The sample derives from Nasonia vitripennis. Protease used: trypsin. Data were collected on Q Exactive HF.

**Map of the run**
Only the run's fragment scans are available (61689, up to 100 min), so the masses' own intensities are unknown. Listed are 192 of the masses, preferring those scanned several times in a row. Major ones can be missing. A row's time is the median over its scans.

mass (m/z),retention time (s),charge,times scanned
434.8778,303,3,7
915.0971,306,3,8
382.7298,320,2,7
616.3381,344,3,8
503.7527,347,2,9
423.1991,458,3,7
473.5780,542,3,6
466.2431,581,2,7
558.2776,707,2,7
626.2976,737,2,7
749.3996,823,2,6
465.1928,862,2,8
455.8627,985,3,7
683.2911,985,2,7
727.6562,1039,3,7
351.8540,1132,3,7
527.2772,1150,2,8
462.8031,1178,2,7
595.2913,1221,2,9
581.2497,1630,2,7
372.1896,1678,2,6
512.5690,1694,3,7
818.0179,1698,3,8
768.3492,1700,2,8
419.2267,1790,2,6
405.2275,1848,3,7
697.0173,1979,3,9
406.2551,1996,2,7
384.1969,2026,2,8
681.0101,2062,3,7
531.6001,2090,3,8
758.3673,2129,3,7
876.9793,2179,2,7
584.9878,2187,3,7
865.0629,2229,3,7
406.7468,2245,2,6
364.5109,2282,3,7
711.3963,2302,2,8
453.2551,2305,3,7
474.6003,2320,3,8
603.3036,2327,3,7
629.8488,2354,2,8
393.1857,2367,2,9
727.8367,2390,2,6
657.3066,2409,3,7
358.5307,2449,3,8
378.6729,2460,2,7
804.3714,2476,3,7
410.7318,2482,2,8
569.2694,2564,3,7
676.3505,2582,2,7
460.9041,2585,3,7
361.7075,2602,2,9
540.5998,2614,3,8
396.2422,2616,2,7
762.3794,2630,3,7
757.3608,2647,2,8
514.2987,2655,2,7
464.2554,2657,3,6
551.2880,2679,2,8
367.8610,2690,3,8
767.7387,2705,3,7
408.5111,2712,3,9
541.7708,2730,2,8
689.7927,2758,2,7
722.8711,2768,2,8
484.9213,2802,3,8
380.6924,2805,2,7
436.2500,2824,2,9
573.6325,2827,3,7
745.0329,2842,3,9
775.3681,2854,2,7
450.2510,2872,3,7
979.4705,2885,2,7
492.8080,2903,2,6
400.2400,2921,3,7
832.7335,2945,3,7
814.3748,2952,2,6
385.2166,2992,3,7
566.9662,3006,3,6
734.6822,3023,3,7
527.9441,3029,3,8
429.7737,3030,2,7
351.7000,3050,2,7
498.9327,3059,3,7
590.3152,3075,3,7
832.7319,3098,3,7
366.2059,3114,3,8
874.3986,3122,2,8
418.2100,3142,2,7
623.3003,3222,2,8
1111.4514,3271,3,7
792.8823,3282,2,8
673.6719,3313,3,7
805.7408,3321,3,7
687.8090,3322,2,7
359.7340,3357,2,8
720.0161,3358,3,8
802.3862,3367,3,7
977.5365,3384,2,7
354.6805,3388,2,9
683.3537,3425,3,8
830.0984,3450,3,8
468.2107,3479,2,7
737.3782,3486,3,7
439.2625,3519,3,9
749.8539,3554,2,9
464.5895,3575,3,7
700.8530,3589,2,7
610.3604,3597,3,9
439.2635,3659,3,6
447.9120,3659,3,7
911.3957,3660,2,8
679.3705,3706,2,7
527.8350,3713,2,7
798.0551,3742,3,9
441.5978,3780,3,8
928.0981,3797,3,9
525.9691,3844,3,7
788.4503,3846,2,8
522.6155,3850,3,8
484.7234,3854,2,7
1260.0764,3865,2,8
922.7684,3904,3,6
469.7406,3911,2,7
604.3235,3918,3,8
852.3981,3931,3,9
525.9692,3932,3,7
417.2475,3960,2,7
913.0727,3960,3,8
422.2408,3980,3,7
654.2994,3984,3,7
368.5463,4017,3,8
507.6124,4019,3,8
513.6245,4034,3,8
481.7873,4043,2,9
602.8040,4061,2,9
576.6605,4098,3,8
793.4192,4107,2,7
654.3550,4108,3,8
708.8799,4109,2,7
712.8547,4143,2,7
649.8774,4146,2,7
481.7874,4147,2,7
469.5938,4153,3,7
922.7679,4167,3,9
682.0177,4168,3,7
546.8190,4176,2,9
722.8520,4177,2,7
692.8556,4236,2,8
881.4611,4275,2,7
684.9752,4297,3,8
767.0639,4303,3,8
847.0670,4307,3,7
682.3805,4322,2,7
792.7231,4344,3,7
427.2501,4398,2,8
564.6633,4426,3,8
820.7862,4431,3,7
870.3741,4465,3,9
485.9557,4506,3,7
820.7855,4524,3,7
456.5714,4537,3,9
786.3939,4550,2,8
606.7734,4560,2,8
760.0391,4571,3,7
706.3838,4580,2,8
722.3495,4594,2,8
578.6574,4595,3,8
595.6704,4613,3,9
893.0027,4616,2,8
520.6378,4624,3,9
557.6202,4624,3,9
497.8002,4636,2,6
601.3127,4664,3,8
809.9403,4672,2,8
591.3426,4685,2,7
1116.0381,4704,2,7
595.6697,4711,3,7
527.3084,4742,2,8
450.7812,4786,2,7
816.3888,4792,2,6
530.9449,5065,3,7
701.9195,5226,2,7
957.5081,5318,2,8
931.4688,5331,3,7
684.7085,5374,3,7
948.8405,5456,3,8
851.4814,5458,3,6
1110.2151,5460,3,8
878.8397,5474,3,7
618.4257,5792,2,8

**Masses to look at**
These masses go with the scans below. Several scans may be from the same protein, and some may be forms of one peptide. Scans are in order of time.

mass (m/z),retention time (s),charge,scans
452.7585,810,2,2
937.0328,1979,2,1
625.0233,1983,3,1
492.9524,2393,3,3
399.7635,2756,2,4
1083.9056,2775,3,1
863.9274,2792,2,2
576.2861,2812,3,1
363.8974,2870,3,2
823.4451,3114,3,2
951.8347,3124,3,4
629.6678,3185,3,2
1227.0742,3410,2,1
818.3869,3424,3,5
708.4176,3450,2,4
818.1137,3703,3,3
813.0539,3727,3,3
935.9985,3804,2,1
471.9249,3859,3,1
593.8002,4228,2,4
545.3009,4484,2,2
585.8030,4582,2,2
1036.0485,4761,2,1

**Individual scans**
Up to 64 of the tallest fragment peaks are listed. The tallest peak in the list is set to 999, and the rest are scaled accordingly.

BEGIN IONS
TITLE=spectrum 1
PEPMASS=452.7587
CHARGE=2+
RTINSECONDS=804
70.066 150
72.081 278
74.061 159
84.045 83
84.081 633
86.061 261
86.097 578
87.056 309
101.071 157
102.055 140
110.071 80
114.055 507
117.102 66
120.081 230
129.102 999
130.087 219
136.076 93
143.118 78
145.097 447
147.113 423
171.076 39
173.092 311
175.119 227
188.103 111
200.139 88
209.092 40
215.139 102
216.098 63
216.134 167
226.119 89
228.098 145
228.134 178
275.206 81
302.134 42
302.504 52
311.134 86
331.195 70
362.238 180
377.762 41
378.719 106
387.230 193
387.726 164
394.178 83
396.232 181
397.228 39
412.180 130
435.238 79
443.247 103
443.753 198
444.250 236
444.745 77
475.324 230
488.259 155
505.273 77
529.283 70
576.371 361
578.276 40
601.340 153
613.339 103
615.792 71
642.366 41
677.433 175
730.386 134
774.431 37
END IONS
Possible sequences:
- [+42.0106]-ANTTISKK: 99%
Protein: 40S ribosomal protein S3 (100114225, A0A7M7GAL4)
Assignments:
* 147.113 = y1
* 275.206 = y2
* 362.238 = y3
* 475.324 = y4
* 576.371 = y5
* 396.232 = y7^2
* 114.055 = b1
* 228.098 = b2
* 129.102 = y1-H2O
* 130.087 = y1-NH3
* 774.431 = y7-NH3
* 387.230 = y7-H2O^2
* 387.726 = y7-NH3^2
* 311.134 = b3-H2O
* 412.180 = b4-H2O
* 86.061 = a1
* 443.753 = prec-H2O^2
* 444.250 = prec-NH3^2
* 74.061 = imm(T)
* 84.081 = imm(K-NH3)
* 86.097 = imm(L/I)
* 87.056 = imm(N)
Probably co-isolated: TAELQNAR (2+), giving b2 173.092, y1 175.119, b3 302.134, y4 488.259, y5 601.340, y6 730.386

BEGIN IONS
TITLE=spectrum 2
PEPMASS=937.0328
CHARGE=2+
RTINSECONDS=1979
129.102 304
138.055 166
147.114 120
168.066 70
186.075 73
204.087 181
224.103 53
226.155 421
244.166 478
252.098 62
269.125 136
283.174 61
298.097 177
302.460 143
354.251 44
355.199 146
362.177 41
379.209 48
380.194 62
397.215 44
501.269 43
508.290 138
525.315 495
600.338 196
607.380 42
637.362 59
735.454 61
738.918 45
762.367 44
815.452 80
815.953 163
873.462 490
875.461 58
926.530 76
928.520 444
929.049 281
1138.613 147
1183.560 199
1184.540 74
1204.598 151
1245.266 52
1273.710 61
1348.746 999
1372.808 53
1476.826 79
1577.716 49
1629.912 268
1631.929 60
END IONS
Possible sequences:
- NGPKKPLPDNVIVQEPK: 99%
Protein: 40S ribosomal protein S3 (100114225, A0A7M7GAL4)
Assignments:
* 147.114 = y1
* 244.166 = y2
* 501.269 = y4
* 600.338 = y5
* 926.530 = y8
* 1138.613 = y10
* 1348.746 = y12
* 1476.826 = y13
* 738.918 = y13^2
* 269.125 = b3
* 397.215 = b4
* 525.315 = b5
* 735.454 = b7
* 1273.710 = b12
* 637.362 = b12^2
* 1372.808 = b13
* 1629.912 = b15
* 815.452 = b15^2
* 129.102 = y1-H2O
* 226.155 = y2-H2O
* 355.199 = y3-H2O
* 252.098 = b3-NH3
* 379.209 = b4-H2O
* 380.194 = b4-NH3
* 508.290 = b5-NH3
* 928.520 = prec-NH3^2
* 283.174 = internal GPK
* 354.251 = internal PKK

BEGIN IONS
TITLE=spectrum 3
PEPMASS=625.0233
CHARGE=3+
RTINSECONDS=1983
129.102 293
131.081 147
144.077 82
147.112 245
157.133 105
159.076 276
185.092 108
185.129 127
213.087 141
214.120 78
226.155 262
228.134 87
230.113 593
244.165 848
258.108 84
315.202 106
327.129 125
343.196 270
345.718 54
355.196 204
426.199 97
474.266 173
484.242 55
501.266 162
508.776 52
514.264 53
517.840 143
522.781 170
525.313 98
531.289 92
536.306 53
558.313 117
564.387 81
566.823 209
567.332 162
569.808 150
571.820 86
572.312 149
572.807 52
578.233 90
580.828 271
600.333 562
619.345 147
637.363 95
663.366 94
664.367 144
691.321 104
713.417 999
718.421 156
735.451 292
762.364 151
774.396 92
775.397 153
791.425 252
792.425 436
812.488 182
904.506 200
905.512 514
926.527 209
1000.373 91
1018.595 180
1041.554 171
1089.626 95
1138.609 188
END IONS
Same neutral mass as scan 2, in a different charge state and at about the same time. Recurring here: that scan's b7, b12^2, y1, y2, y4, y5, y8 and y10.
Possible sequences:
- NGPKKPLPDNVIVQEPK: 99%
Protein: 40S ribosomal protein S3 (100114225, A0A7M7GAL4)
Assignments:
* 147.112 = y1
* 244.165 = y2
* 501.266 = y4
* 600.333 = y5
* 713.417 = y6
* 812.488 = y7
* 926.527 = y8
* 1041.554 = y9
* 1138.609 = y10
* 569.808 = y10^2
* 525.313 = b5
* 735.451 = b7
* 474.266 = b9^2
* 531.289 = b10^2
* 580.828 = b11^2
* 637.363 = b12^2
* 129.102 = y1-H2O
* 226.155 = y2-H2O
* 355.196 = y3-H2O
* 484.242 = y4-NH3
* 718.421 = b7-NH3
* 522.781 = b10-NH3^2
* 571.820 = b11-H2O^2
* 572.312 = b11-NH3^2
* 144.077 = a2
* 619.345 = prec-NH3^3
* 185.092 = internal PD-CO
* 213.087 = internal PD
* 214.120 = internal NV
* 228.134 = internal VQ
* 258.108 = internal QE
* 327.129 = internal PDN
* 426.199 = internal PDNV
* 564.387 = internal PKKPL
Probably co-isolated: SAALIQQSTTVK (2+), giving b2 159.076, b3 230.113, b4 343.196, y6 663.366, y7 791.425, y8 904.506

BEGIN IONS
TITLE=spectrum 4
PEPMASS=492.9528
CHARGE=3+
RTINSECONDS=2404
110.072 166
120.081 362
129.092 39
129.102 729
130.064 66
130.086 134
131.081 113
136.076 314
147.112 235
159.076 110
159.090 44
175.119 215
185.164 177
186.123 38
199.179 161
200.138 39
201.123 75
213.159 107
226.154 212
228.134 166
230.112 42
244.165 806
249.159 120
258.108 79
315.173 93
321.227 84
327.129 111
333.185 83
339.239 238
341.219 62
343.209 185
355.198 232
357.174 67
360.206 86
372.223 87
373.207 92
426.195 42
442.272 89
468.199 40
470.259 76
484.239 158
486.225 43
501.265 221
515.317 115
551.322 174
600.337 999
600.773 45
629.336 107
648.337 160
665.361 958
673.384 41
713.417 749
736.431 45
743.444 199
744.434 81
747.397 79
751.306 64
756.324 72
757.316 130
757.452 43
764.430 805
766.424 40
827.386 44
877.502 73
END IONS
Relative to scan 3, the neutral mass is about 396.21 Da lighter. The peaks in common include that scan's y1, y2, y4, y5 and y6. Moved by the same mass, divided by the ion's charge: that scan's b7 to 339.239 (b3 here), b10^2 to 333.185 (b6^2 here).
Possible sequences:
- KPLPDNVIVQEPK: 99%
Protein: 40S ribosomal protein S3 (100114225, A0A7M7GAL4)
Assignments:
* 147.112 = y1
* 244.165 = y2
* 373.207 = y3
* 501.265 = y4
* 600.337 = y5
* 713.417 = y6
* 226.154 = b2
* 339.239 = b3
* 551.322 = b5
* 665.361 = b6
* 333.185 = b6^2
* 764.430 = b7
* 877.502 = b8
* 129.102 = y1-H2O
* 130.086 = y1-NH3
* 355.198 = y3-H2O
* 484.239 = y4-NH3
* 321.227 = b3-H2O
* 648.337 = b6-NH3
* 747.397 = b7-NH3
* 736.431 = a7
* 185.164 = internal VI-CO
* 213.159 = internal VI
* 230.112 = internal QE-CO
* 258.108 = internal QE
* 327.129 = internal PDN
* 357.174 = internal VQE
* 426.195 = internal PDNV
Probably co-isolated: AGVLEPAISK (2+), giving b3 228.134, b4 341.219, b5 470.259, y5 515.317

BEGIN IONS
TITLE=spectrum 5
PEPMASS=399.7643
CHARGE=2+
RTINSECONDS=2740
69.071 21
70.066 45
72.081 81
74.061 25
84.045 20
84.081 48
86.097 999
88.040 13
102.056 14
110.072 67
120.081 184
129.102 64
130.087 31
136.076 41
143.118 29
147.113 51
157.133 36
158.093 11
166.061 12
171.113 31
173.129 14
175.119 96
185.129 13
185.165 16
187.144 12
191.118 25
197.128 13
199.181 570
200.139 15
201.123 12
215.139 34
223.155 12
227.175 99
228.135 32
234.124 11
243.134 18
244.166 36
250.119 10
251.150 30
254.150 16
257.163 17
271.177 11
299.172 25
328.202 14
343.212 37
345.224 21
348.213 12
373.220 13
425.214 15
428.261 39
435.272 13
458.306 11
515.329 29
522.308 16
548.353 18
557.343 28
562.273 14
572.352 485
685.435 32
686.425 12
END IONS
Possible sequences:
- LIGGLAVR: 99%
Protein: 40S ribosomal protein S3 (100114225, A0A7M7GAL4)
Assignments:
* 175.119 = y1
* 345.224 = y3
* 458.306 = y4
* 515.329 = y5
* 572.352 = y6
* 685.435 = y7
* 227.175 = b2
* 158.093 = y1-NH3
* 257.163 = y2-NH3
* 199.181 = a2
* 143.118 = internal IG-CO
* 157.133 = internal LA-CO
* 171.113 = internal IG
* 185.129 = internal LA
* 228.135 = internal IGG
* 299.172 = internal GGLA
* 72.081 = imm(V)
* 86.097 = imm(L/I)

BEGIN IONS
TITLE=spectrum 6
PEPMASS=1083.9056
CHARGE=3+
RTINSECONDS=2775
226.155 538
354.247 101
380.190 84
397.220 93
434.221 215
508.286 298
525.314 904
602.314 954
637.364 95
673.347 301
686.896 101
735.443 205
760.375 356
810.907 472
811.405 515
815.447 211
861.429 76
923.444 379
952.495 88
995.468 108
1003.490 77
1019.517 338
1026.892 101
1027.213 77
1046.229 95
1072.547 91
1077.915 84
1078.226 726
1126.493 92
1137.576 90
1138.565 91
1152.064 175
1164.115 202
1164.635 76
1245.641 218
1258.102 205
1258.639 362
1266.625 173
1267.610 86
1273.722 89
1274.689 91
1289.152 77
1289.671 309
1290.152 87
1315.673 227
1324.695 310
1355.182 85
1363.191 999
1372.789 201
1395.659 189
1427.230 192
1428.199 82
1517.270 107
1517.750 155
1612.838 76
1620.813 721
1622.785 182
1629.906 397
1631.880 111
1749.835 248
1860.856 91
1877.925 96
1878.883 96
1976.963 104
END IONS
Compared with scan 2, this peptide measures about 1376.64 Da heavier. The peaks in common include scan 2's b4, b5, b7, b12, b12^2, b13, b15 and b15^2. Shifted by that mass, divided by the ion's charge: that scan's y2 to 1620.813 (y15 here), y4 to 1877.925 (y17 here), y5 to 1976.963 (y18 here), y13^2 to 1427.230 (y26^2 here).
Possible sequences:
- NGPKKPLPDNVIVQEPKEETLYSAPASEAK: 99%
Protein: 40S ribosomal protein S3 (100114225, A0A7M7GAL4)
Assignments:
* 434.221 = y4
* 602.314 = y6
* 673.347 = y7
* 760.375 = y8
* 923.444 = y9
* 1137.576 = y11
* 1266.625 = y12
* 1395.659 = y13
* 1620.813 = y15
* 810.907 = y15^2
* 1749.835 = y16
* 1877.925 = y17
* 1976.963 = y18
* 1363.191 = y25^2
* 1427.230 = y26^2
* 397.220 = b4
* 525.314 = b5
* 735.443 = b7
* 1273.722 = b12
* 637.364 = b12^2
* 1372.789 = b13
* 686.896 = b13^2
* 1629.906 = b15
* 815.447 = b15^2
* 1164.115 = b21^2
* 1245.641 = b22^2
* 1324.695 = b24^2
* 1019.517 = y10-NH3
* 1860.856 = y17-NH3
* 380.190 = b4-NH3
* 508.286 = b5-NH3
* 1612.838 = b15-NH3
* 1315.673 = b24-H2O^2
* 1077.915 = prec-H2O^3
* 1078.226 = prec-NH3^3
* 226.155 = internal PK
* 354.247 = internal PKK
* 811.405 = y15^2 13C

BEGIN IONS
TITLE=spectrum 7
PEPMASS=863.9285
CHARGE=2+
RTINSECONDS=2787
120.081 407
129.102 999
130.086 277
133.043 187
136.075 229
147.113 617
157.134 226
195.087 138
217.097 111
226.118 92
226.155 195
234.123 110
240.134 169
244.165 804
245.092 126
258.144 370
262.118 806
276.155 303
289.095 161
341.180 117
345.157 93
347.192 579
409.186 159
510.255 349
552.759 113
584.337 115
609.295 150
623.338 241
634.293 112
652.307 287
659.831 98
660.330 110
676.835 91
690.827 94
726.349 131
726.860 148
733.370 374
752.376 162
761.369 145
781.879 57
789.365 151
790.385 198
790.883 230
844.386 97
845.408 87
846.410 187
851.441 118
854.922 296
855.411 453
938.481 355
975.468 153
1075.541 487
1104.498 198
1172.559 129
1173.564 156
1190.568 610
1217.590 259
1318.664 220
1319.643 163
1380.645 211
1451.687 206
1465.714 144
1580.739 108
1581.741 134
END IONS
Possible sequences:
- FNFKDHSVELYAEK: 99%
Protein: 40S ribosomal protein S3 (100114225, A0A7M7GAL4)
Assignments:
* 147.113 = y1
* 276.155 = y2
* 347.192 = y3
* 510.255 = y4
* 623.338 = y5
* 752.376 = y6
* 851.441 = y7
* 938.481 = y8
* 1075.541 = y9
* 1190.568 = y10
* 1318.664 = y11
* 659.831 = y11^2
* 1465.714 = y12
* 733.370 = y12^2
* 790.385 = y13^2
* 262.118 = b2
* 409.186 = b3
* 652.307 = b5
* 789.365 = b6
* 975.468 = b8
* 1104.498 = b9
* 552.759 = b9^2
* 1217.590 = b10
* 609.295 = b10^2
* 1380.645 = b11
* 690.827 = b11^2
* 1451.687 = b12
* 726.349 = b12^2
* 1580.739 = b13
* 790.883 = b13^2
* 129.102 = y1-H2O
* 130.086 = y1-NH3
* 258.144 = y2-H2O
* 1172.559 = y10-H2O
* 245.092 = b2-NH3
* 634.293 = b5-H2O
* 234.123 = a2
* 761.369 = a6
* 854.922 = prec-H2O^2
* 855.411 = prec-NH3^2
* 120.081 = imm(F)
* 136.075 = imm(Y)
* 660.330 = y11^2 13C
* 1173.564 = y10-H2O 13C
* 1581.741 = b13 13C

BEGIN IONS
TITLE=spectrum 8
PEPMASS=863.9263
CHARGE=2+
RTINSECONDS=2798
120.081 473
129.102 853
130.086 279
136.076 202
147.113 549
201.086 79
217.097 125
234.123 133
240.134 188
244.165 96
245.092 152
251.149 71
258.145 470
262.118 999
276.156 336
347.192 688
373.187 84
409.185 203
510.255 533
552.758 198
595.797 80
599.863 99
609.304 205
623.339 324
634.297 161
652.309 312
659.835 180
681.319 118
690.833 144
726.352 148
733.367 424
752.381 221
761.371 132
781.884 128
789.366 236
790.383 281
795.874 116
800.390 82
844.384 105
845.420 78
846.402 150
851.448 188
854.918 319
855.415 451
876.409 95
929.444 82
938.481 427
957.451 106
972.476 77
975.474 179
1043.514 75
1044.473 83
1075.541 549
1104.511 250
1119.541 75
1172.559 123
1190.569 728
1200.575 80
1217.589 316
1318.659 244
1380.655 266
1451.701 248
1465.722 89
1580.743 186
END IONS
The same precursor as scan 7 and at about the same time. Recurring here: that scan's y8, y9, y10, y11, y11^2, y12, y12^2 and y13^2.
Possible sequences:
- FNFKDHSVELYAEK: 99%
Protein: 40S ribosomal protein S3 (100114225, A0A7M7GAL4)
Assignments:
* 147.113 = y1
* 276.156 = y2
* 347.192 = y3
* 510.255 = y4
* 623.339 = y5
* 752.381 = y6
* 851.448 = y7
* 938.481 = y8
* 1075.541 = y9
* 1190.569 = y10
* 1318.659 = y11
* 659.835 = y11^2
* 1465.722 = y12
* 733.367 = y12^2
* 790.383 = y13^2
* 262.118 = b2
* 409.185 = b3
* 652.309 = b5
* 789.366 = b6
* 975.474 = b8
* 1104.511 = b9
* 552.758 = b9^2
* 1217.589 = b10
* 609.304 = b10^2
* 1380.655 = b11
* 690.833 = b11^2
* 1451.701 = b12
* 726.352 = b12^2
* 1580.743 = b13
* 129.102 = y1-H2O
* 130.086 = y1-NH3
* 258.145 = y2-H2O
* 1172.559 = y10-H2O
* 781.884 = y13-NH3^2
* 245.092 = b2-NH3
* 634.297 = b5-H2O
* 957.451 = b8-H2O
* 1200.575 = b10-NH3
* 234.123 = a2
* 761.371 = a6
* 854.918 = prec-H2O^2
* 855.415 = prec-NH3^2
* 201.086 = internal AE
* 120.081 = imm(F)
* 136.076 = imm(Y)

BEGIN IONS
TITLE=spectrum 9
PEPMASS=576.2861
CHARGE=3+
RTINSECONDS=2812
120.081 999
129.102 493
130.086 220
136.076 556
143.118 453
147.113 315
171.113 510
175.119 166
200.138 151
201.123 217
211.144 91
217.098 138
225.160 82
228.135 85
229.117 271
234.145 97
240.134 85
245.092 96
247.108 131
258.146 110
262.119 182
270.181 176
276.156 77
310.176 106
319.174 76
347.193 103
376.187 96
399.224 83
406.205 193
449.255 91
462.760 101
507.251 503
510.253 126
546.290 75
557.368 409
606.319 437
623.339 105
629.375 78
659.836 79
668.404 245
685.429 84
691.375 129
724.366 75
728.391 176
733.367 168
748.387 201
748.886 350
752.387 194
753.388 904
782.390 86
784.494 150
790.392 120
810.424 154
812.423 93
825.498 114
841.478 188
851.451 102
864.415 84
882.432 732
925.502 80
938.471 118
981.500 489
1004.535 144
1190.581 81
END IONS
Same neutral mass as scan 8, in a different charge state and at about the same time. Recurring here: scan 8's y3, y4, y5, y6, y7, y11^2, y12^2 and y13^2.
Possible sequences:
- FNFKDHSVELYAEK: 99%
Protein: 40S ribosomal protein S3 (100114225, A0A7M7GAL4)
Assignments:
* 147.113 = y1
* 276.156 = y2
* 347.193 = y3
* 510.253 = y4
* 623.339 = y5
* 752.387 = y6
* 851.451 = y7
* 659.836 = y11^2
* 733.367 = y12^2
* 790.392 = y13^2
* 262.119 = b2
* 129.102 = y1-H2O
* 130.086 = y1-NH3
* 258.146 = y2-H2O
* 606.319 = y5-NH3
* 724.366 = y12-H2O^2
* 245.092 = b2-NH3
* 120.081 = imm(F)
* 136.076 = imm(Y)

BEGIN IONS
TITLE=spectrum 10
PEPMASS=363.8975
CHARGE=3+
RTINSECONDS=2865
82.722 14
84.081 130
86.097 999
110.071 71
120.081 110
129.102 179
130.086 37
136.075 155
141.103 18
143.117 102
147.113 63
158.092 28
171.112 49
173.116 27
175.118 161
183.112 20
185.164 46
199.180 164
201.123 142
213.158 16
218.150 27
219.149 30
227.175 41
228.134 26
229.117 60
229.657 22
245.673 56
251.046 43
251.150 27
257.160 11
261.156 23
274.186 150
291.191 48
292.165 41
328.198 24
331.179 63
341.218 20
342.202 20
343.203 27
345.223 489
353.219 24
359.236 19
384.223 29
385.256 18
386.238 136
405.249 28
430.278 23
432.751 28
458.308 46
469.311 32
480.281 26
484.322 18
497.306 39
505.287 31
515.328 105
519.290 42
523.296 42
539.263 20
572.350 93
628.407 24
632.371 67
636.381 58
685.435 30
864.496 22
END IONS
Against scan 5, this peptide measures about 291.16 Da heavier. The peaks in common include scan 5's y1, y3, y4, y5, y6 and y7.
Possible sequences:
- YKLIGGLAVR: 99%
Protein: 40S ribosomal protein S3 (100114225, A0A7M7GAL4)
Assignments:
* 175.118 = y1
* 274.186 = y2
* 345.223 = y3
* 173.116 = y3^2
* 458.308 = y4
* 229.657 = y4^2
* 515.328 = y5
* 572.350 = y6
* 685.435 = y7
* 292.165 = b2
* 405.249 = b3
* 632.371 = b6
* 158.092 = y1-NH3
* 257.160 = y2-NH3
* 328.198 = y3-NH3
* 143.117 = internal IG-CO
* 171.112 = internal IG
* 228.134 = internal IGG
* 341.218 = internal LIGG
* 84.081 = imm(K-NH3)
* 86.097 = imm(L/I)
* 136.075 = imm(Y)
Probably co-isolated: LLDIIHPAAK (3+), giving y1 147.113, y2 218.150, b2 227.175, b3 342.202, y4 386.238, y5 523.296, y6 636.381, y8 864.496

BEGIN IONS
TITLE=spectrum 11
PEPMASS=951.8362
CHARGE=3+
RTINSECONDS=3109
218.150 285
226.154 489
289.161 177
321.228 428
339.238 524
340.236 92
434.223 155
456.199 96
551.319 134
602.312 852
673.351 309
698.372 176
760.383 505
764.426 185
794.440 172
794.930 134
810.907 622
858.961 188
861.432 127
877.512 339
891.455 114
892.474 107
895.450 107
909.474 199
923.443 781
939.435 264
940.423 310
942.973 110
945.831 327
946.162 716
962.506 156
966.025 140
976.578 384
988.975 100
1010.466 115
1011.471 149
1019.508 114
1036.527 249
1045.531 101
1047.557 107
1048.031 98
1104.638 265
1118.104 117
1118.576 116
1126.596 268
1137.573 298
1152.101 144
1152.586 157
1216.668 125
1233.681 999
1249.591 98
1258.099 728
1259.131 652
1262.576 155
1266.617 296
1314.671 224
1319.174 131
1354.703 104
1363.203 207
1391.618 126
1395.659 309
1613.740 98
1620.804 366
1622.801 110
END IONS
Against scan 6, the neutral mass is about 396.21 Da lighter. Shared peaks include scan 6's y8, y9, y11, y12, y13, y15, y15^2 and y25^2. Shifted by that mass, divided by the ion's charge: scan 6's b7 to 339.238 (b3 here), b12 to 877.512 (b8 here), b13 to 976.578 (b9 here), b15 to 1233.681 (b11 here), b21^2 to 966.025 (b17^2 here).
Possible sequences:
- KPLPDNVIVQEPKEETLYSAPASEAK: 99%
Protein: 40S ribosomal protein S3 (100114225, A0A7M7GAL4)
Assignments:
* 218.150 = y2
* 434.223 = y4
* 602.312 = y6
* 673.351 = y7
* 760.383 = y8
* 923.443 = y9
* 1036.527 = y10
* 1137.573 = y11
* 1266.617 = y12
* 1395.659 = y13
* 1620.804 = y15
* 810.907 = y15^2
* 1045.531 = y19^2
* 1314.671 = y24^2
* 1363.203 = y25^2
* 226.154 = b2
* 339.238 = b3
* 551.319 = b5
* 764.426 = b7
* 877.512 = b8
* 976.578 = b9
* 1104.638 = b10
* 1233.681 = b11
* 794.440 = b14^2
* 858.961 = b15^2
* 966.025 = b17^2
* 1047.557 = b18^2
* 1126.596 = b20^2
* 1019.508 = y10-NH3
* 1249.591 = y12-NH3
* 321.228 = b3-H2O
* 945.831 = prec-H2O^3
* 946.162 = prec-NH3^3
* 698.372 = internal PKEETL

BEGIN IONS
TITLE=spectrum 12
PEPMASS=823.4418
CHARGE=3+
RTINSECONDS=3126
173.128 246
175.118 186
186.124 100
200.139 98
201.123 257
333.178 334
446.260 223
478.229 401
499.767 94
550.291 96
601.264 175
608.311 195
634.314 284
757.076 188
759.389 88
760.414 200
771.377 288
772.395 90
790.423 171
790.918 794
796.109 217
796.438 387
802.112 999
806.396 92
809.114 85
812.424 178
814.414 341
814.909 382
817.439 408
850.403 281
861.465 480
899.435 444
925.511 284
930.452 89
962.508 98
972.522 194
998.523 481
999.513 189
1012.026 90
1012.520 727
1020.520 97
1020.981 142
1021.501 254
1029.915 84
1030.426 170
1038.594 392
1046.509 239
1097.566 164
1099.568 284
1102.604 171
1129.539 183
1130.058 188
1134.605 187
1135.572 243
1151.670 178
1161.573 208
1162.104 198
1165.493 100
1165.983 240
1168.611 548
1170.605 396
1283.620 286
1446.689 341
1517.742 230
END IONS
Possible sequences:
- VTPQRTEIILM[+15.9949]ATHTQSVLGEK: 99%
Protein: 40S ribosomal protein S3 (100114225, A0A7M7GAL4)
Assignments:
* 333.178 = y3
* 446.260 = y4
* 760.414 = y7
* 861.465 = y8
* 998.523 = y9
* 499.767 = y9^2
* 1099.568 = y10
* 550.291 = y10^2
* 1170.605 = y11
* 1134.605 = y20^2
* 790.423 = y21^3
* 201.123 = b2
* 812.424 = b7
* 925.511 = b8
* 1038.594 = b9
* 1151.670 = b10
* 962.508 = b17^2
* 1012.026 = b18^2
* 1102.604 = y20-CH4SO^2
* 173.128 = a2
* 802.112 = prec-CH4SO^3
* 817.439 = prec-H2O^3

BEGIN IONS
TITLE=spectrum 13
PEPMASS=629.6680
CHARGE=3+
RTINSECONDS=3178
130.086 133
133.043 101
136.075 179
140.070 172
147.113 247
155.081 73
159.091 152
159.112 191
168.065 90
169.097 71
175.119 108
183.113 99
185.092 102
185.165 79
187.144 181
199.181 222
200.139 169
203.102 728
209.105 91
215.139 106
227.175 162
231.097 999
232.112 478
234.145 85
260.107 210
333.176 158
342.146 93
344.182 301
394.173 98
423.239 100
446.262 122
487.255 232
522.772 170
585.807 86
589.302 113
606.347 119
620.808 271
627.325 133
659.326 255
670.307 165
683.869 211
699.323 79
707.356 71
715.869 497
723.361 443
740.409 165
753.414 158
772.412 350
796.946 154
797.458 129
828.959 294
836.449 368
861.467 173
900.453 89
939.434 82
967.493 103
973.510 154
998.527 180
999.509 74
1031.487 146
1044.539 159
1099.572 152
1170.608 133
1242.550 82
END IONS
Against scan 12, the neutral mass is about 581.32 Da lighter. Recurring here: scan 12's y3, y4, y8, y9, y10 and y11. Shifted by that mass: scan 12's b7 to 231.097 (b2 here), b8 to 344.182 (b3 here).
Possible sequences:
- TEIILM[+15.9949]ATHTQSVLGEK: 99%
Protein: 40S ribosomal protein S3 (100114225, A0A7M7GAL4)
Assignments:
* 147.113 = y1
* 333.176 = y3
* 446.262 = y4
* 861.467 = y8
* 998.527 = y9
* 1099.572 = y10
* 1170.608 = y11
* 585.807 = y11^2
* 659.326 = y12^2
* 715.869 = y13^2
* 772.412 = y14^2
* 828.959 = y15^2
* 231.097 = b2
* 344.182 = b3
* 130.086 = y1-NH3
* 627.325 = y12-CH4SO^2
* 683.869 = y13-CH4SO^2
* 707.356 = y13-NH3^2
* 740.409 = y14-CH4SO^2
* 203.102 = a2
* 199.181 = internal II-CO
* 227.175 = internal II

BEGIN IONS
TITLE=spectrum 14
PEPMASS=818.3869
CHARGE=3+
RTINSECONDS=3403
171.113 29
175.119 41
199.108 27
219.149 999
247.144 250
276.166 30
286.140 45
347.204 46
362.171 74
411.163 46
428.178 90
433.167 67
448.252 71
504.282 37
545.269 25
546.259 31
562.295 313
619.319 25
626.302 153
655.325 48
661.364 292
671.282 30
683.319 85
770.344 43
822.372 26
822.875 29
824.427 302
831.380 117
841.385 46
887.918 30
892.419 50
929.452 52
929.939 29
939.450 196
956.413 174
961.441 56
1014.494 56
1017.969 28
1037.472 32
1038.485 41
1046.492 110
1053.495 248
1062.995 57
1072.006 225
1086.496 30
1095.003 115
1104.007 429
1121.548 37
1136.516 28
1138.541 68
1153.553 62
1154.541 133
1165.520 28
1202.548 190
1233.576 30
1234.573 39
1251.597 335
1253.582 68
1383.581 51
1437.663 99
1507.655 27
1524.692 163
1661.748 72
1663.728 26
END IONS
Possible sequences:
- FVDGLM[+15.9949]IHSGEPTNDYVNTATR: 99%
Protein: 40S ribosomal protein S3 (100114225, A0A7M7GAL4)
Assignments:
* 175.119 = y1
* 276.166 = y2
* 347.204 = y3
* 448.252 = y4
* 562.295 = y5
* 661.364 = y6
* 824.427 = y7
* 939.450 = y8
* 1053.495 = y9
* 1154.541 = y10
* 1251.597 = y11
* 626.302 = y11^2
* 1437.663 = y13
* 1524.692 = y14
* 1661.748 = y15
* 831.380 = y15^2
* 887.918 = y16^2
* 961.441 = y17^2
* 1017.969 = y18^2
* 1046.492 = y19^2
* 1104.007 = y20^2
* 1153.553 = y21^2
* 247.144 = b2
* 362.171 = b3
* 929.452 = b8
* 1202.548 = b11
* 545.269 = y5-NH3
* 1233.576 = y11-H2O
* 1234.573 = y11-NH3
* 1507.655 = y14-NH3
* 822.372 = y15-H2O^2
* 822.875 = y15-NH3^2
* 1014.494 = y19-CH4SO^2
* 1072.006 = y20-CH4SO^2
* 1095.003 = y20-H2O^2
* 1121.548 = y21-CH4SO^2
* 219.149 = a2
* 171.113 = internal GL
* 199.108 = internal PT
* 286.140 = internal DGL
* 411.163 = internal HSGE
* 428.178 = internal PTND

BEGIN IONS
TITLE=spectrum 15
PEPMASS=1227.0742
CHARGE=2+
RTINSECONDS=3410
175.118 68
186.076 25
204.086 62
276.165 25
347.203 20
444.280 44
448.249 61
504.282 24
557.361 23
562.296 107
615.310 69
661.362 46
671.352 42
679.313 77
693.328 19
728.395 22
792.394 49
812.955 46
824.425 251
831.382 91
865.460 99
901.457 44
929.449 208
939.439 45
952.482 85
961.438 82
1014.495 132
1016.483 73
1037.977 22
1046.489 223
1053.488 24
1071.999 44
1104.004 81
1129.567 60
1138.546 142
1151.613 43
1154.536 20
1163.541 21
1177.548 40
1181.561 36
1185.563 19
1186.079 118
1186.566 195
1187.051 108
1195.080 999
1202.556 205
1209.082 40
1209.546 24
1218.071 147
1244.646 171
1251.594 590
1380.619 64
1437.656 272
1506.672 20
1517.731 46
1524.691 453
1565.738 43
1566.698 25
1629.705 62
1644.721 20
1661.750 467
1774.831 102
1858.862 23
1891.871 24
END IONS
Same neutral mass as scan 14, at another charge and at about the same time. Shared peaks include that scan's y11, y13, y14, y15, y15^2, y17^2, y19^2 and y20^2.
Possible sequences:
- FVDGLM[+15.9949]IHSGEPTNDYVNTATR: 99%
Protein: 40S ribosomal protein S3 (100114225, A0A7M7GAL4)
Assignments:
* 175.118 = y1
* 276.165 = y2
* 347.203 = y3
* 448.249 = y4
* 562.296 = y5
* 661.362 = y6
* 824.425 = y7
* 939.439 = y8
* 1053.488 = y9
* 1154.536 = y10
* 1251.594 = y11
* 1380.619 = y12
* 1437.656 = y13
* 1524.691 = y14
* 1661.750 = y15
* 831.382 = y15^2
* 1774.831 = y16
* 961.438 = y17^2
* 1046.489 = y19^2
* 1104.004 = y20^2
* 679.313 = b6
* 792.394 = b7
* 929.449 = b8
* 1016.483 = b9
* 1202.556 = b11
* 1629.705 = b15
* 1891.871 = b17
* 1506.672 = y14-H2O
* 1644.721 = y15-NH3
* 1014.495 = y19-CH4SO^2
* 1037.977 = y19-NH3^2
* 1071.999 = y20-CH4SO^2
* 615.310 = b6-CH4SO
* 728.395 = b7-CH4SO
* 865.460 = b8-CH4SO
* 952.482 = b9-CH4SO
* 1138.546 = b11-CH4SO
* 901.457 = a8
* 1195.080 = prec-CH4SO^2
* 1218.071 = prec-H2O^2

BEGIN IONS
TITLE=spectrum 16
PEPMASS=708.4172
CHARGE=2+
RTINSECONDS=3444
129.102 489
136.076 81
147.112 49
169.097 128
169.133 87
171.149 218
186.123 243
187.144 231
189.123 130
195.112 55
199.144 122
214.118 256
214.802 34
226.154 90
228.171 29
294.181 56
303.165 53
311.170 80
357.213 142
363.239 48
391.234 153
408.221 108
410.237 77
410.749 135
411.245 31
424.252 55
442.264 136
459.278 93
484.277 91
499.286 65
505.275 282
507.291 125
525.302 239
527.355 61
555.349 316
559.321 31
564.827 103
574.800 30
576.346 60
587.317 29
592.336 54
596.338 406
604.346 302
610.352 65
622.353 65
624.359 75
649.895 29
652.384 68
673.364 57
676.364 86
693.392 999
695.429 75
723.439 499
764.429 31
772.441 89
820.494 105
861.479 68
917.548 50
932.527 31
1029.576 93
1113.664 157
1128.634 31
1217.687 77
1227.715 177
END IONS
Possible sequences:
- VVKDLPAPPPVNVA: 99%
Protein: 40S ribosomal protein S3 (100114225, A0A7M7GAL4)
Assignments:
* 189.123 = y2
* 303.165 = y3
* 499.286 = y5
* 596.338 = y6
* 693.392 = y7
* 764.429 = y8
* 861.479 = y9
* 1217.687 = y12
* 199.144 = b2
* 442.264 = b4
* 555.349 = b5
* 723.439 = b7
* 820.494 = b8
* 410.749 = b8^2
* 917.548 = b9
* 459.278 = b9^2
* 1113.664 = b11
* 1227.715 = b12
* 676.364 = y7-NH3
* 424.252 = b4-H2O
* 171.149 = a2
* 527.355 = a5
* 169.097 = internal PA
* 186.123 = internal VN-CO
* 195.112 = internal PP
* 214.118 = internal VN
* 228.171 = internal VK
* 294.181 = internal PPV
* 311.170 = internal PVN
* 357.213 = internal KDL
* 391.234 = internal PPPV
* 408.221 = internal PPVN
* 410.237 = internal PVNV
* 505.275 = internal PPPVN
* 507.291 = internal PPVNV
* 559.321 = internal PAPPPV
* 604.346 = internal PPPVNV

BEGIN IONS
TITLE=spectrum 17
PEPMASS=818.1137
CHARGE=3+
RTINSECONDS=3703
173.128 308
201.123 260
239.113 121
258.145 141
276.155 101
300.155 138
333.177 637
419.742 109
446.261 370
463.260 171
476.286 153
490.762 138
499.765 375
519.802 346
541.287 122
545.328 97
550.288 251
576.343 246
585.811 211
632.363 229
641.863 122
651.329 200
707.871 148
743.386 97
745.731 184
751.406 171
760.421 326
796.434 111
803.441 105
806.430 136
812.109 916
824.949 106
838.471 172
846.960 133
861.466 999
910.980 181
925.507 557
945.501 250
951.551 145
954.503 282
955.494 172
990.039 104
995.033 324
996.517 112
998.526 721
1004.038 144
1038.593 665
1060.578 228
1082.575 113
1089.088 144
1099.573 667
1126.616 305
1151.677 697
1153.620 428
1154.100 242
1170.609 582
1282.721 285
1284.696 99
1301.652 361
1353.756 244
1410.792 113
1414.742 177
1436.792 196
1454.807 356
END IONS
Against scan 12, this peptide measures about 15.98 Da lighter. The peaks in common include that scan's y4, y7, y8, y9, y9^2, y10, y10^2 and y11. Shifted by that mass, divided by the ion's charge: that scan's b17^2 to 954.503, b18^2 to 1004.038, y20^2 to 1126.616.
Possible sequences:
- VTPQRTEIILMATHTQSVLGEK: 99%
Protein: 40S ribosomal protein S3 (100114225, A0A7M7GAL4)
Assignments:
* 276.155 = y2
* 333.177 = y3
* 446.261 = y4
* 545.328 = y5
* 632.363 = y6
* 760.421 = y7
* 861.466 = y8
* 998.526 = y9
* 499.765 = y9^2
* 1099.573 = y10
* 550.288 = y10^2
* 1170.609 = y11
* 585.811 = y11^2
* 1301.652 = y12
* 651.329 = y12^2
* 1414.742 = y13
* 707.871 = y13^2
* 1126.616 = y20^2
* 751.406 = y20^3
* 201.123 = b2
* 925.507 = b8
* 463.260 = b8^2
* 1038.593 = b9
* 519.802 = b9^2
* 1151.677 = b10
* 576.343 = b10^2
* 1282.721 = b11
* 641.863 = b11^2
* 1353.756 = b12
* 1454.807 = b13
* 796.434 = b14^2
* 846.960 = b15^2
* 910.980 = b16^2
* 954.503 = b17^2
* 1004.038 = b18^2
* 1060.578 = b19^2
* 1089.088 = b20^2
* 1153.620 = b21^2
* 258.145 = y2-H2O
* 743.386 = y7-NH3
* 490.762 = y9-H2O^2
* 541.287 = y10-H2O^2
* 1436.792 = b13-H2O
* 945.501 = b17-H2O^2
* 995.033 = b18-H2O^2
* 173.128 = a2
* 812.109 = prec-H2O^3
* 239.113 = internal TH
* 300.155 = internal LGE

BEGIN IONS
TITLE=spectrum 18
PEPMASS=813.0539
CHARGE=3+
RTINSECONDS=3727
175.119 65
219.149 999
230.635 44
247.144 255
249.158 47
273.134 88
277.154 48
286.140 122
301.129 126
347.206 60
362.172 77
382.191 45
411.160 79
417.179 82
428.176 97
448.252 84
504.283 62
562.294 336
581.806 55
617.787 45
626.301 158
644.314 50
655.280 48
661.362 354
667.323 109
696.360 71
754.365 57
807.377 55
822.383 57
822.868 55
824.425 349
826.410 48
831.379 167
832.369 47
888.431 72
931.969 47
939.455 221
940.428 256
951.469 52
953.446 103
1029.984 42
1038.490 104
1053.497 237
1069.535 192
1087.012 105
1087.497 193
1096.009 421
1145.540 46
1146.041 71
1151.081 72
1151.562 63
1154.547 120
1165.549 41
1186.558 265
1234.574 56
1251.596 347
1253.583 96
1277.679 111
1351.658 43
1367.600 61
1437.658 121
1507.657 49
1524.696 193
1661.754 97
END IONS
Relative to scan 15, this peptide measures about 15.99 Da lighter. Shared peaks include scan 15's y8, y9, y10, y11, y13, y14, y15 and y15^2. Moved by the same mass, divided by the ion's charge: that scan's b11 to 1186.558, y17^2 to 953.446, y19^2 to 1038.490, y20^2 to 1096.009.
Possible sequences:
- FVDGLMIHSGEPTNDYVNTATR: 99%
Protein: 40S ribosomal protein S3 (100114225, A0A7M7GAL4)
Assignments:
* 175.119 = y1
* 347.206 = y3
* 448.252 = y4
* 562.294 = y5
* 661.362 = y6
* 824.425 = y7
* 939.455 = y8
* 1053.497 = y9
* 1154.547 = y10
* 1251.596 = y11
* 626.301 = y11^2
* 1437.658 = y13
* 1524.696 = y14
* 1661.754 = y15
* 831.379 = y15^2
* 953.446 = y17^2
* 1038.490 = y19^2
* 1096.009 = y20^2
* 1145.540 = y21^2
* 247.144 = b2
* 362.172 = b3
* 1186.558 = b11
* 273.134 = y5-NH3^2
* 1234.574 = y11-NH3
* 617.787 = y11-NH3^2
* 1507.657 = y14-NH3
* 822.383 = y15-H2O^2
* 822.868 = y15-NH3^2
* 1029.984 = y19-NH3^2
* 1087.012 = y20-H2O^2
* 1087.497 = y20-NH3^2
* 219.149 = a2
* 286.140 = internal DGL
* 382.191 = internal MIH
* 411.160 = internal HSGE
* 417.179 = internal DGLM
* 428.176 = internal PTND
* 1146.041 = y21^2 13C

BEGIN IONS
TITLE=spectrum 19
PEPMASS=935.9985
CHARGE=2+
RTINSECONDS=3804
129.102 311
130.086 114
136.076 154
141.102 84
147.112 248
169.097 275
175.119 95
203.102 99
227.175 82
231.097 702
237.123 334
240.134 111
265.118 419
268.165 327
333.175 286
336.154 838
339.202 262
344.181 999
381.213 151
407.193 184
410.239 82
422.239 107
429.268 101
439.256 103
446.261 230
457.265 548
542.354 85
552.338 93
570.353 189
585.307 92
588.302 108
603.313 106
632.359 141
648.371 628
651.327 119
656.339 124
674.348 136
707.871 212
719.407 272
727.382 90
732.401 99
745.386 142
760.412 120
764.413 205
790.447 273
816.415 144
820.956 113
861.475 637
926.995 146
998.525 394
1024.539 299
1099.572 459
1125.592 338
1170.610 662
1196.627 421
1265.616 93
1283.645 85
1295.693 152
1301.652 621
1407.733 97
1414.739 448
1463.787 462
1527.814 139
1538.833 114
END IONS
Compared with scan 13, this peptide measures about 16.00 Da lighter. Shared peaks include that scan's b3, y1, y3, y4, y8, y9, y10 and y11. Moved by the same mass, divided by the ion's charge: that scan's y12^2 to 651.327, y13^2 to 707.871, y14^2 to 764.413, y15^2 to 820.956.
Possible sequences:
- TEIILMATHTQSVLGEK: 99%
Protein: 40S ribosomal protein S3 (100114225, A0A7M7GAL4)
Assignments:
* 147.112 = y1
* 333.175 = y3
* 446.261 = y4
* 632.359 = y6
* 760.412 = y7
* 861.475 = y8
* 998.525 = y9
* 1099.572 = y10
* 1170.610 = y11
* 1301.652 = y12
* 651.327 = y12^2
* 1414.739 = y13
* 707.871 = y13^2
* 1527.814 = y14
* 764.413 = y14^2
* 820.956 = y15^2
* 231.097 = b2
* 344.181 = b3
* 457.265 = b4
* 570.353 = b5
* 1538.833 = b14
* 129.102 = y1-H2O
* 130.086 = y1-NH3
* 1283.645 = y12-H2O
* 439.256 = b4-H2O
* 552.338 = b5-H2O
* 1407.733 = b13-H2O
* 203.102 = a2
* 429.268 = a4
* 542.354 = a5
* 926.995 = prec-H2O^2
* 227.175 = internal II
Probably co-isolated: TYAAPAVATYAAAPAVAYK (2+), giving b2 265.118, b3 336.154, y3 381.213, b4 407.193, y6 648.371, b7 674.348, y7 719.407, b8 745.386, y8 790.447, y10 1024.539, y11 1125.592, y12 1196.627, y13 1295.693, y15 1463.787

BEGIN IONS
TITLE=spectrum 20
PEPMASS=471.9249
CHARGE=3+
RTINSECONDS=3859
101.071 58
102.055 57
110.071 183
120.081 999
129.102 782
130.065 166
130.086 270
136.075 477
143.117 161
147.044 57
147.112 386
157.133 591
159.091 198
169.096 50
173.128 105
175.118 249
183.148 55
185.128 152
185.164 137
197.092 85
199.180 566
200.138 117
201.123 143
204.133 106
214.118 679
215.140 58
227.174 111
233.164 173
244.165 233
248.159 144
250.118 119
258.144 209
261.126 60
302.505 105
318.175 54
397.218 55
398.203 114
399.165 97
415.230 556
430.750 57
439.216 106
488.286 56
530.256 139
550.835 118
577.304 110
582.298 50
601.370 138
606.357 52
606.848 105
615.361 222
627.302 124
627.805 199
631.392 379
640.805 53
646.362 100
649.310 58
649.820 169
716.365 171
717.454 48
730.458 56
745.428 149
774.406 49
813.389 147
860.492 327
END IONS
Possible sequences:
- VKIM[+15.9949]LPWDPNGK: 99%
Protein: 40S ribosomal protein S3 (100114225, A0A7M7GAL4)
Assignments:
* 147.112 = y1
* 204.133 = y2
* 318.175 = y3
* 415.230 = y4
* 530.256 = y5
* 813.389 = y7
* 488.286 = b4
* 601.370 = b5
* 129.102 = y1-H2O
* 130.086 = y1-NH3
* 397.218 = y4-H2O
* 398.203 = y4-NH3
* 159.091 = imm(W)

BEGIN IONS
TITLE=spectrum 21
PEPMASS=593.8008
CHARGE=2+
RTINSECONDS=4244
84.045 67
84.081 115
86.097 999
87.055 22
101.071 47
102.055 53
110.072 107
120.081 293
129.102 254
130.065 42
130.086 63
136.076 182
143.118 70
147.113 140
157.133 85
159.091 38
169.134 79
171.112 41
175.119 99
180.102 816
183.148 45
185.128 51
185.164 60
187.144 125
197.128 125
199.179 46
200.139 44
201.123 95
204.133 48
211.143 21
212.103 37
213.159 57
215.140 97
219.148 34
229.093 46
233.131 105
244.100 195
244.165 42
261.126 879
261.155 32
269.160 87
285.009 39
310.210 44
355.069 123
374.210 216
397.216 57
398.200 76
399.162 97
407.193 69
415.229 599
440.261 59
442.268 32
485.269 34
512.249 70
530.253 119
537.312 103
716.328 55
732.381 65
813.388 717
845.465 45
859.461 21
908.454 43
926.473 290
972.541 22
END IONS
Relative to scan 20, the neutral mass is about 227.17 Da lighter. Shared peaks include that scan's y1, y2, y4, y5 and y7. Shifted by that mass: scan 20's b4 to 261.126 (b2 here), b5 to 374.210 (b3 here).
Possible sequences:
- IM[+15.9949]LPWDPNGK: 99%
Protein: 40S ribosomal protein S3 (100114225, A0A7M7GAL4)
Assignments:
* 147.113 = y1
* 204.133 = y2
* 415.229 = y4
* 530.253 = y5
* 716.328 = y6
* 813.388 = y7
* 407.193 = y7^2
* 926.473 = y8
* 261.126 = b2
* 374.210 = b3
* 129.102 = y1-H2O
* 130.086 = y1-NH3
* 397.216 = y4-H2O
* 398.200 = y4-NH3
* 512.249 = y5-H2O
* 908.454 = y8-H2O
* 197.128 = b2-CH4SO
* 310.210 = b3-CH4SO
* 233.131 = a2
* 183.148 = internal LP-CO
* 211.143 = internal LP
* 212.103 = internal PN
* 399.162 = internal PWD
* 84.081 = imm(K-NH3)
* 86.097 = imm(L/I)
* 87.055 = imm(N)
* 159.091 = imm(W)

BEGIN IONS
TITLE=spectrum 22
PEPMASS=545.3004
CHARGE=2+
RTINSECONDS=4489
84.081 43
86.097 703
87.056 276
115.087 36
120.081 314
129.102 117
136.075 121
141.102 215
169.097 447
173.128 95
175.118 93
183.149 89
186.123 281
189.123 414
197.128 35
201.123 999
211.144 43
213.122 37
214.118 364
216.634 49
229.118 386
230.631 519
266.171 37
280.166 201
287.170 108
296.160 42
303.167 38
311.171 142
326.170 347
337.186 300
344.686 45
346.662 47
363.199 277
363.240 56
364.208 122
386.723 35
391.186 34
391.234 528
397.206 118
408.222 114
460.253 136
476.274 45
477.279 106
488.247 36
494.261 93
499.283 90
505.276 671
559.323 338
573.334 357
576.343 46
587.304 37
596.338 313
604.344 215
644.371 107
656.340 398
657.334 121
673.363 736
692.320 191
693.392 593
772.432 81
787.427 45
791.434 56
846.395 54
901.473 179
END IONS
Relative to scan 16, this peptide measures about 326.23 Da lighter. Shared peaks include that scan's y2, y3, y5, y6 and y7. Shifted by that mass: scan 16's b5 to 229.118 (b2 here), b7 to 397.206 (b4 here), b8 to 494.261 (b5 here), b11 to 787.427 (b8 here), b12 to 901.473 (b9 here).
Possible sequences:
- DLPAPPPVNVA: 99%
Protein: 40S ribosomal protein S3 (100114225, A0A7M7GAL4)
Assignments:
* 189.123 = y2
* 303.167 = y3
* 499.283 = y5
* 596.338 = y6
* 693.392 = y7
* 229.118 = b2
* 326.170 = b3
* 397.206 = b4
* 494.261 = b5
* 787.427 = b8
* 901.473 = b9
* 201.123 = a2
* 311.171 = internal PVN
* 363.199 = internal PAPP
* 391.234 = internal PPPV
* 408.222 = internal PPVN
* 460.253 = internal PAPPP
* 505.276 = internal PPPVN
* 559.323 = internal PAPPPV
* 604.344 = internal PPPVNV
* 86.097 = imm(L/I)
* 87.056 = imm(N)

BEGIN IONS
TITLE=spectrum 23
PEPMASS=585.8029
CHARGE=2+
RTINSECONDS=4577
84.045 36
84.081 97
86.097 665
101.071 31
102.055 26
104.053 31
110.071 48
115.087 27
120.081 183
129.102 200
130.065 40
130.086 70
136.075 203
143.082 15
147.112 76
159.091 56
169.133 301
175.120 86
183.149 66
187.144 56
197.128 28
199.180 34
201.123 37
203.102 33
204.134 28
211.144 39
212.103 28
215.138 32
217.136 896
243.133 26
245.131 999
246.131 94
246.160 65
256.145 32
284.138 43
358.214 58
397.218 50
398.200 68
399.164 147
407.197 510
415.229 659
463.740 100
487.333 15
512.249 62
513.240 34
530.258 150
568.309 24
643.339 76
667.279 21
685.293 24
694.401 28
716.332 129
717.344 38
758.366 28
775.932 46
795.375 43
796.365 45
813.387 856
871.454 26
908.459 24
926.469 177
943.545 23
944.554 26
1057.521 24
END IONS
Relative to scan 21, this peptide measures about 16.00 Da lighter. Shared peaks include that scan's y1, y2, y4, y5, y6, y7, y7^2 and y8. Moved by the same mass: scan 21's b2 to 245.131, b3 to 358.214.
Possible sequences:
- IMLPWDPNGK: 99%
Protein: 40S ribosomal protein S3 (100114225, A0A7M7GAL4)
Assignments:
* 147.112 = y1
* 204.134 = y2
* 415.229 = y4
* 530.258 = y5
* 716.332 = y6
* 813.387 = y7
* 407.197 = y7^2
* 926.469 = y8
* 463.740 = y8^2
* 1057.521 = y9
* 245.131 = b2
* 358.214 = b3
* 129.102 = y1-H2O
* 130.086 = y1-NH3
* 397.218 = y4-H2O
* 398.200 = y4-NH3
* 512.249 = y5-H2O
* 795.375 = y7-H2O
* 796.365 = y7-NH3
* 908.459 = y8-H2O
* 217.136 = a2
* 183.149 = internal LP-CO
* 211.144 = internal LP
* 212.103 = internal PN
* 256.145 = internal PW-CO
* 284.138 = internal PW
* 399.164 = internal PWD
* 667.279 = internal PWDPNG
* 84.081 = imm(K-NH3)
* 86.097 = imm(L/I)
* 104.053 = imm(M)
* 159.091 = imm(W)

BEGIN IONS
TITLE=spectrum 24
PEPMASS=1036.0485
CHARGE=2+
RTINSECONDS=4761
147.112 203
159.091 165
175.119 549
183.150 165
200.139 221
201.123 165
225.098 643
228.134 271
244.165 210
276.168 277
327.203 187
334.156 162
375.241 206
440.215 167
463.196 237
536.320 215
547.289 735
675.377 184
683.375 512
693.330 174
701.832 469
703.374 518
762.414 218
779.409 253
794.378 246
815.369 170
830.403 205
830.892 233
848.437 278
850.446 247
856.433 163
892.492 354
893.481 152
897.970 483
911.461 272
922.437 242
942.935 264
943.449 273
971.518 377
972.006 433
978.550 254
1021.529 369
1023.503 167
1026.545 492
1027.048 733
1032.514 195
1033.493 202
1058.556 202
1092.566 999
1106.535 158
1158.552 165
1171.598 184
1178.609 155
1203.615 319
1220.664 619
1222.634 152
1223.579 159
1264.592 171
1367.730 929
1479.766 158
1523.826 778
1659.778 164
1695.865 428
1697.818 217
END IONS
Possible sequences:
- KFVGDGVFKAELNEFLTR isolated at M+1: 90%
Protein: 40S ribosomal protein S3 (100114225, A0A7M7GAL4)
Assignments:
* 175.119 = y1
* 536.320 = y4
* 779.409 = y6
* 892.492 = y7
* 1021.529 = y8
* 1092.566 = y9
* 1220.664 = y10
* 1367.730 = y11
* 1523.826 = y13
* 762.414 = y13^2
* 1695.865 = y15
* 848.437 = y15^2
* 971.518 = y17^2
* 276.168 = b2
* 375.241 = b3
* 547.289 = b5
* 703.374 = b7
* 850.446 = b8
* 978.550 = b9
* 1178.609 = b11
* 897.970 = b16^2
* 1026.545 = prec-H2O^2
* 1027.048 = prec-NH3^2
* 200.139 = internal KA
* 228.134 = internal LN

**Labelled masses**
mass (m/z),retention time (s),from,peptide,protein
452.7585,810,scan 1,[+42.0106]-ANTTISKK,40S ribosomal protein S3 (A0A7M7GAL4)
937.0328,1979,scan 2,NGPKKPLPDNVIVQEPK,40S ribosomal protein S3 (A0A7M7GAL4)
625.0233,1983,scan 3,NGPKKPLPDNVIVQEPK,40S ribosomal protein S3 (A0A7M7GAL4)
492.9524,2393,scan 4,KPLPDNVIVQEPK,40S ribosomal protein S3 (A0A7M7GAL4)
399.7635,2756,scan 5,LIGGLAVR,40S ribosomal protein S3 (A0A7M7GAL4)
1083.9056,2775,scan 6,NGPKKPLPDNVIVQEPKEETLYSAPASEAK,40S ribosomal protein S3 (A0A7M7GAL4)
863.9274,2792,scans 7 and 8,FNFKDHSVELYAEK,40S ribosomal protein S3 (A0A7M7GAL4)
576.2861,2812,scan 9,FNFKDHSVELYAEK,40S ribosomal protein S3 (A0A7M7GAL4)
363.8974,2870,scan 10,YKLIGGLAVR,40S ribosomal protein S3 (A0A7M7GAL4)
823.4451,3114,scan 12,VTPQRTEIILM[+15.9949]ATHTQSVLGEK,40S ribosomal protein S3 (A0A7M7GAL4)
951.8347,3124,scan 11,KPLPDNVIVQEPKEETLYSAPASEAK,40S ribosomal protein S3 (A0A7M7GAL4)
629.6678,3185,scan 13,TEIILM[+15.9949]ATHTQSVLGEK,40S ribosomal protein S3 (A0A7M7GAL4)
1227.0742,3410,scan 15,FVDGLM[+15.9949]IHSGEPTNDYVNTATR,40S ribosomal protein S3 (A0A7M7GAL4)
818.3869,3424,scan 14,FVDGLM[+15.9949]IHSGEPTNDYVNTATR,40S ribosomal protein S3 (A0A7M7GAL4)
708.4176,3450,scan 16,VVKDLPAPPPVNVA,40S ribosomal protein S3 (A0A7M7GAL4)
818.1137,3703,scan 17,VTPQRTEIILMATHTQSVLGEK,40S ribosomal protein S3 (A0A7M7GAL4)
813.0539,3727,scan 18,FVDGLMIHSGEPTNDYVNTATR,40S ribosomal protein S3 (A0A7M7GAL4)
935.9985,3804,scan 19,TEIILMATHTQSVLGEK,40S ribosomal protein S3 (A0A7M7GAL4)
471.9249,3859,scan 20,VKIM[+15.9949]LPWDPNGK,40S ribosomal protein S3 (A0A7M7GAL4)
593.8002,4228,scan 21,IM[+15.9949]LPWDPNGK,40S ribosomal protein S3 (A0A7M7GAL4)
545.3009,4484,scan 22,DLPAPPPVNVA,40S ribosomal protein S3 (A0A7M7GAL4)
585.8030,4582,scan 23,IMLPWDPNGK,40S ribosomal protein S3 (A0A7M7GAL4)
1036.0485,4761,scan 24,KFVGDGVFKAELNEFLTR isolated at M+1,40S ribosomal protein S3 (A0A7M7GAL4)

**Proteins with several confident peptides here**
- Scans 1, 2, 3, 4, 5, 6, 7, 8, 9, 10, 11, 12, 13, 14, 15, 16, 17, 18, 19, 20, 21, 22, 23 and 24: 16 peptides of 40S ribosomal protein S3 (100114225, A0A7M7GAL4). These scans cover residues 2-9, 11-28, 42-63, 78-91, 108-117, 153-174 and 187-242 of its 242 residues.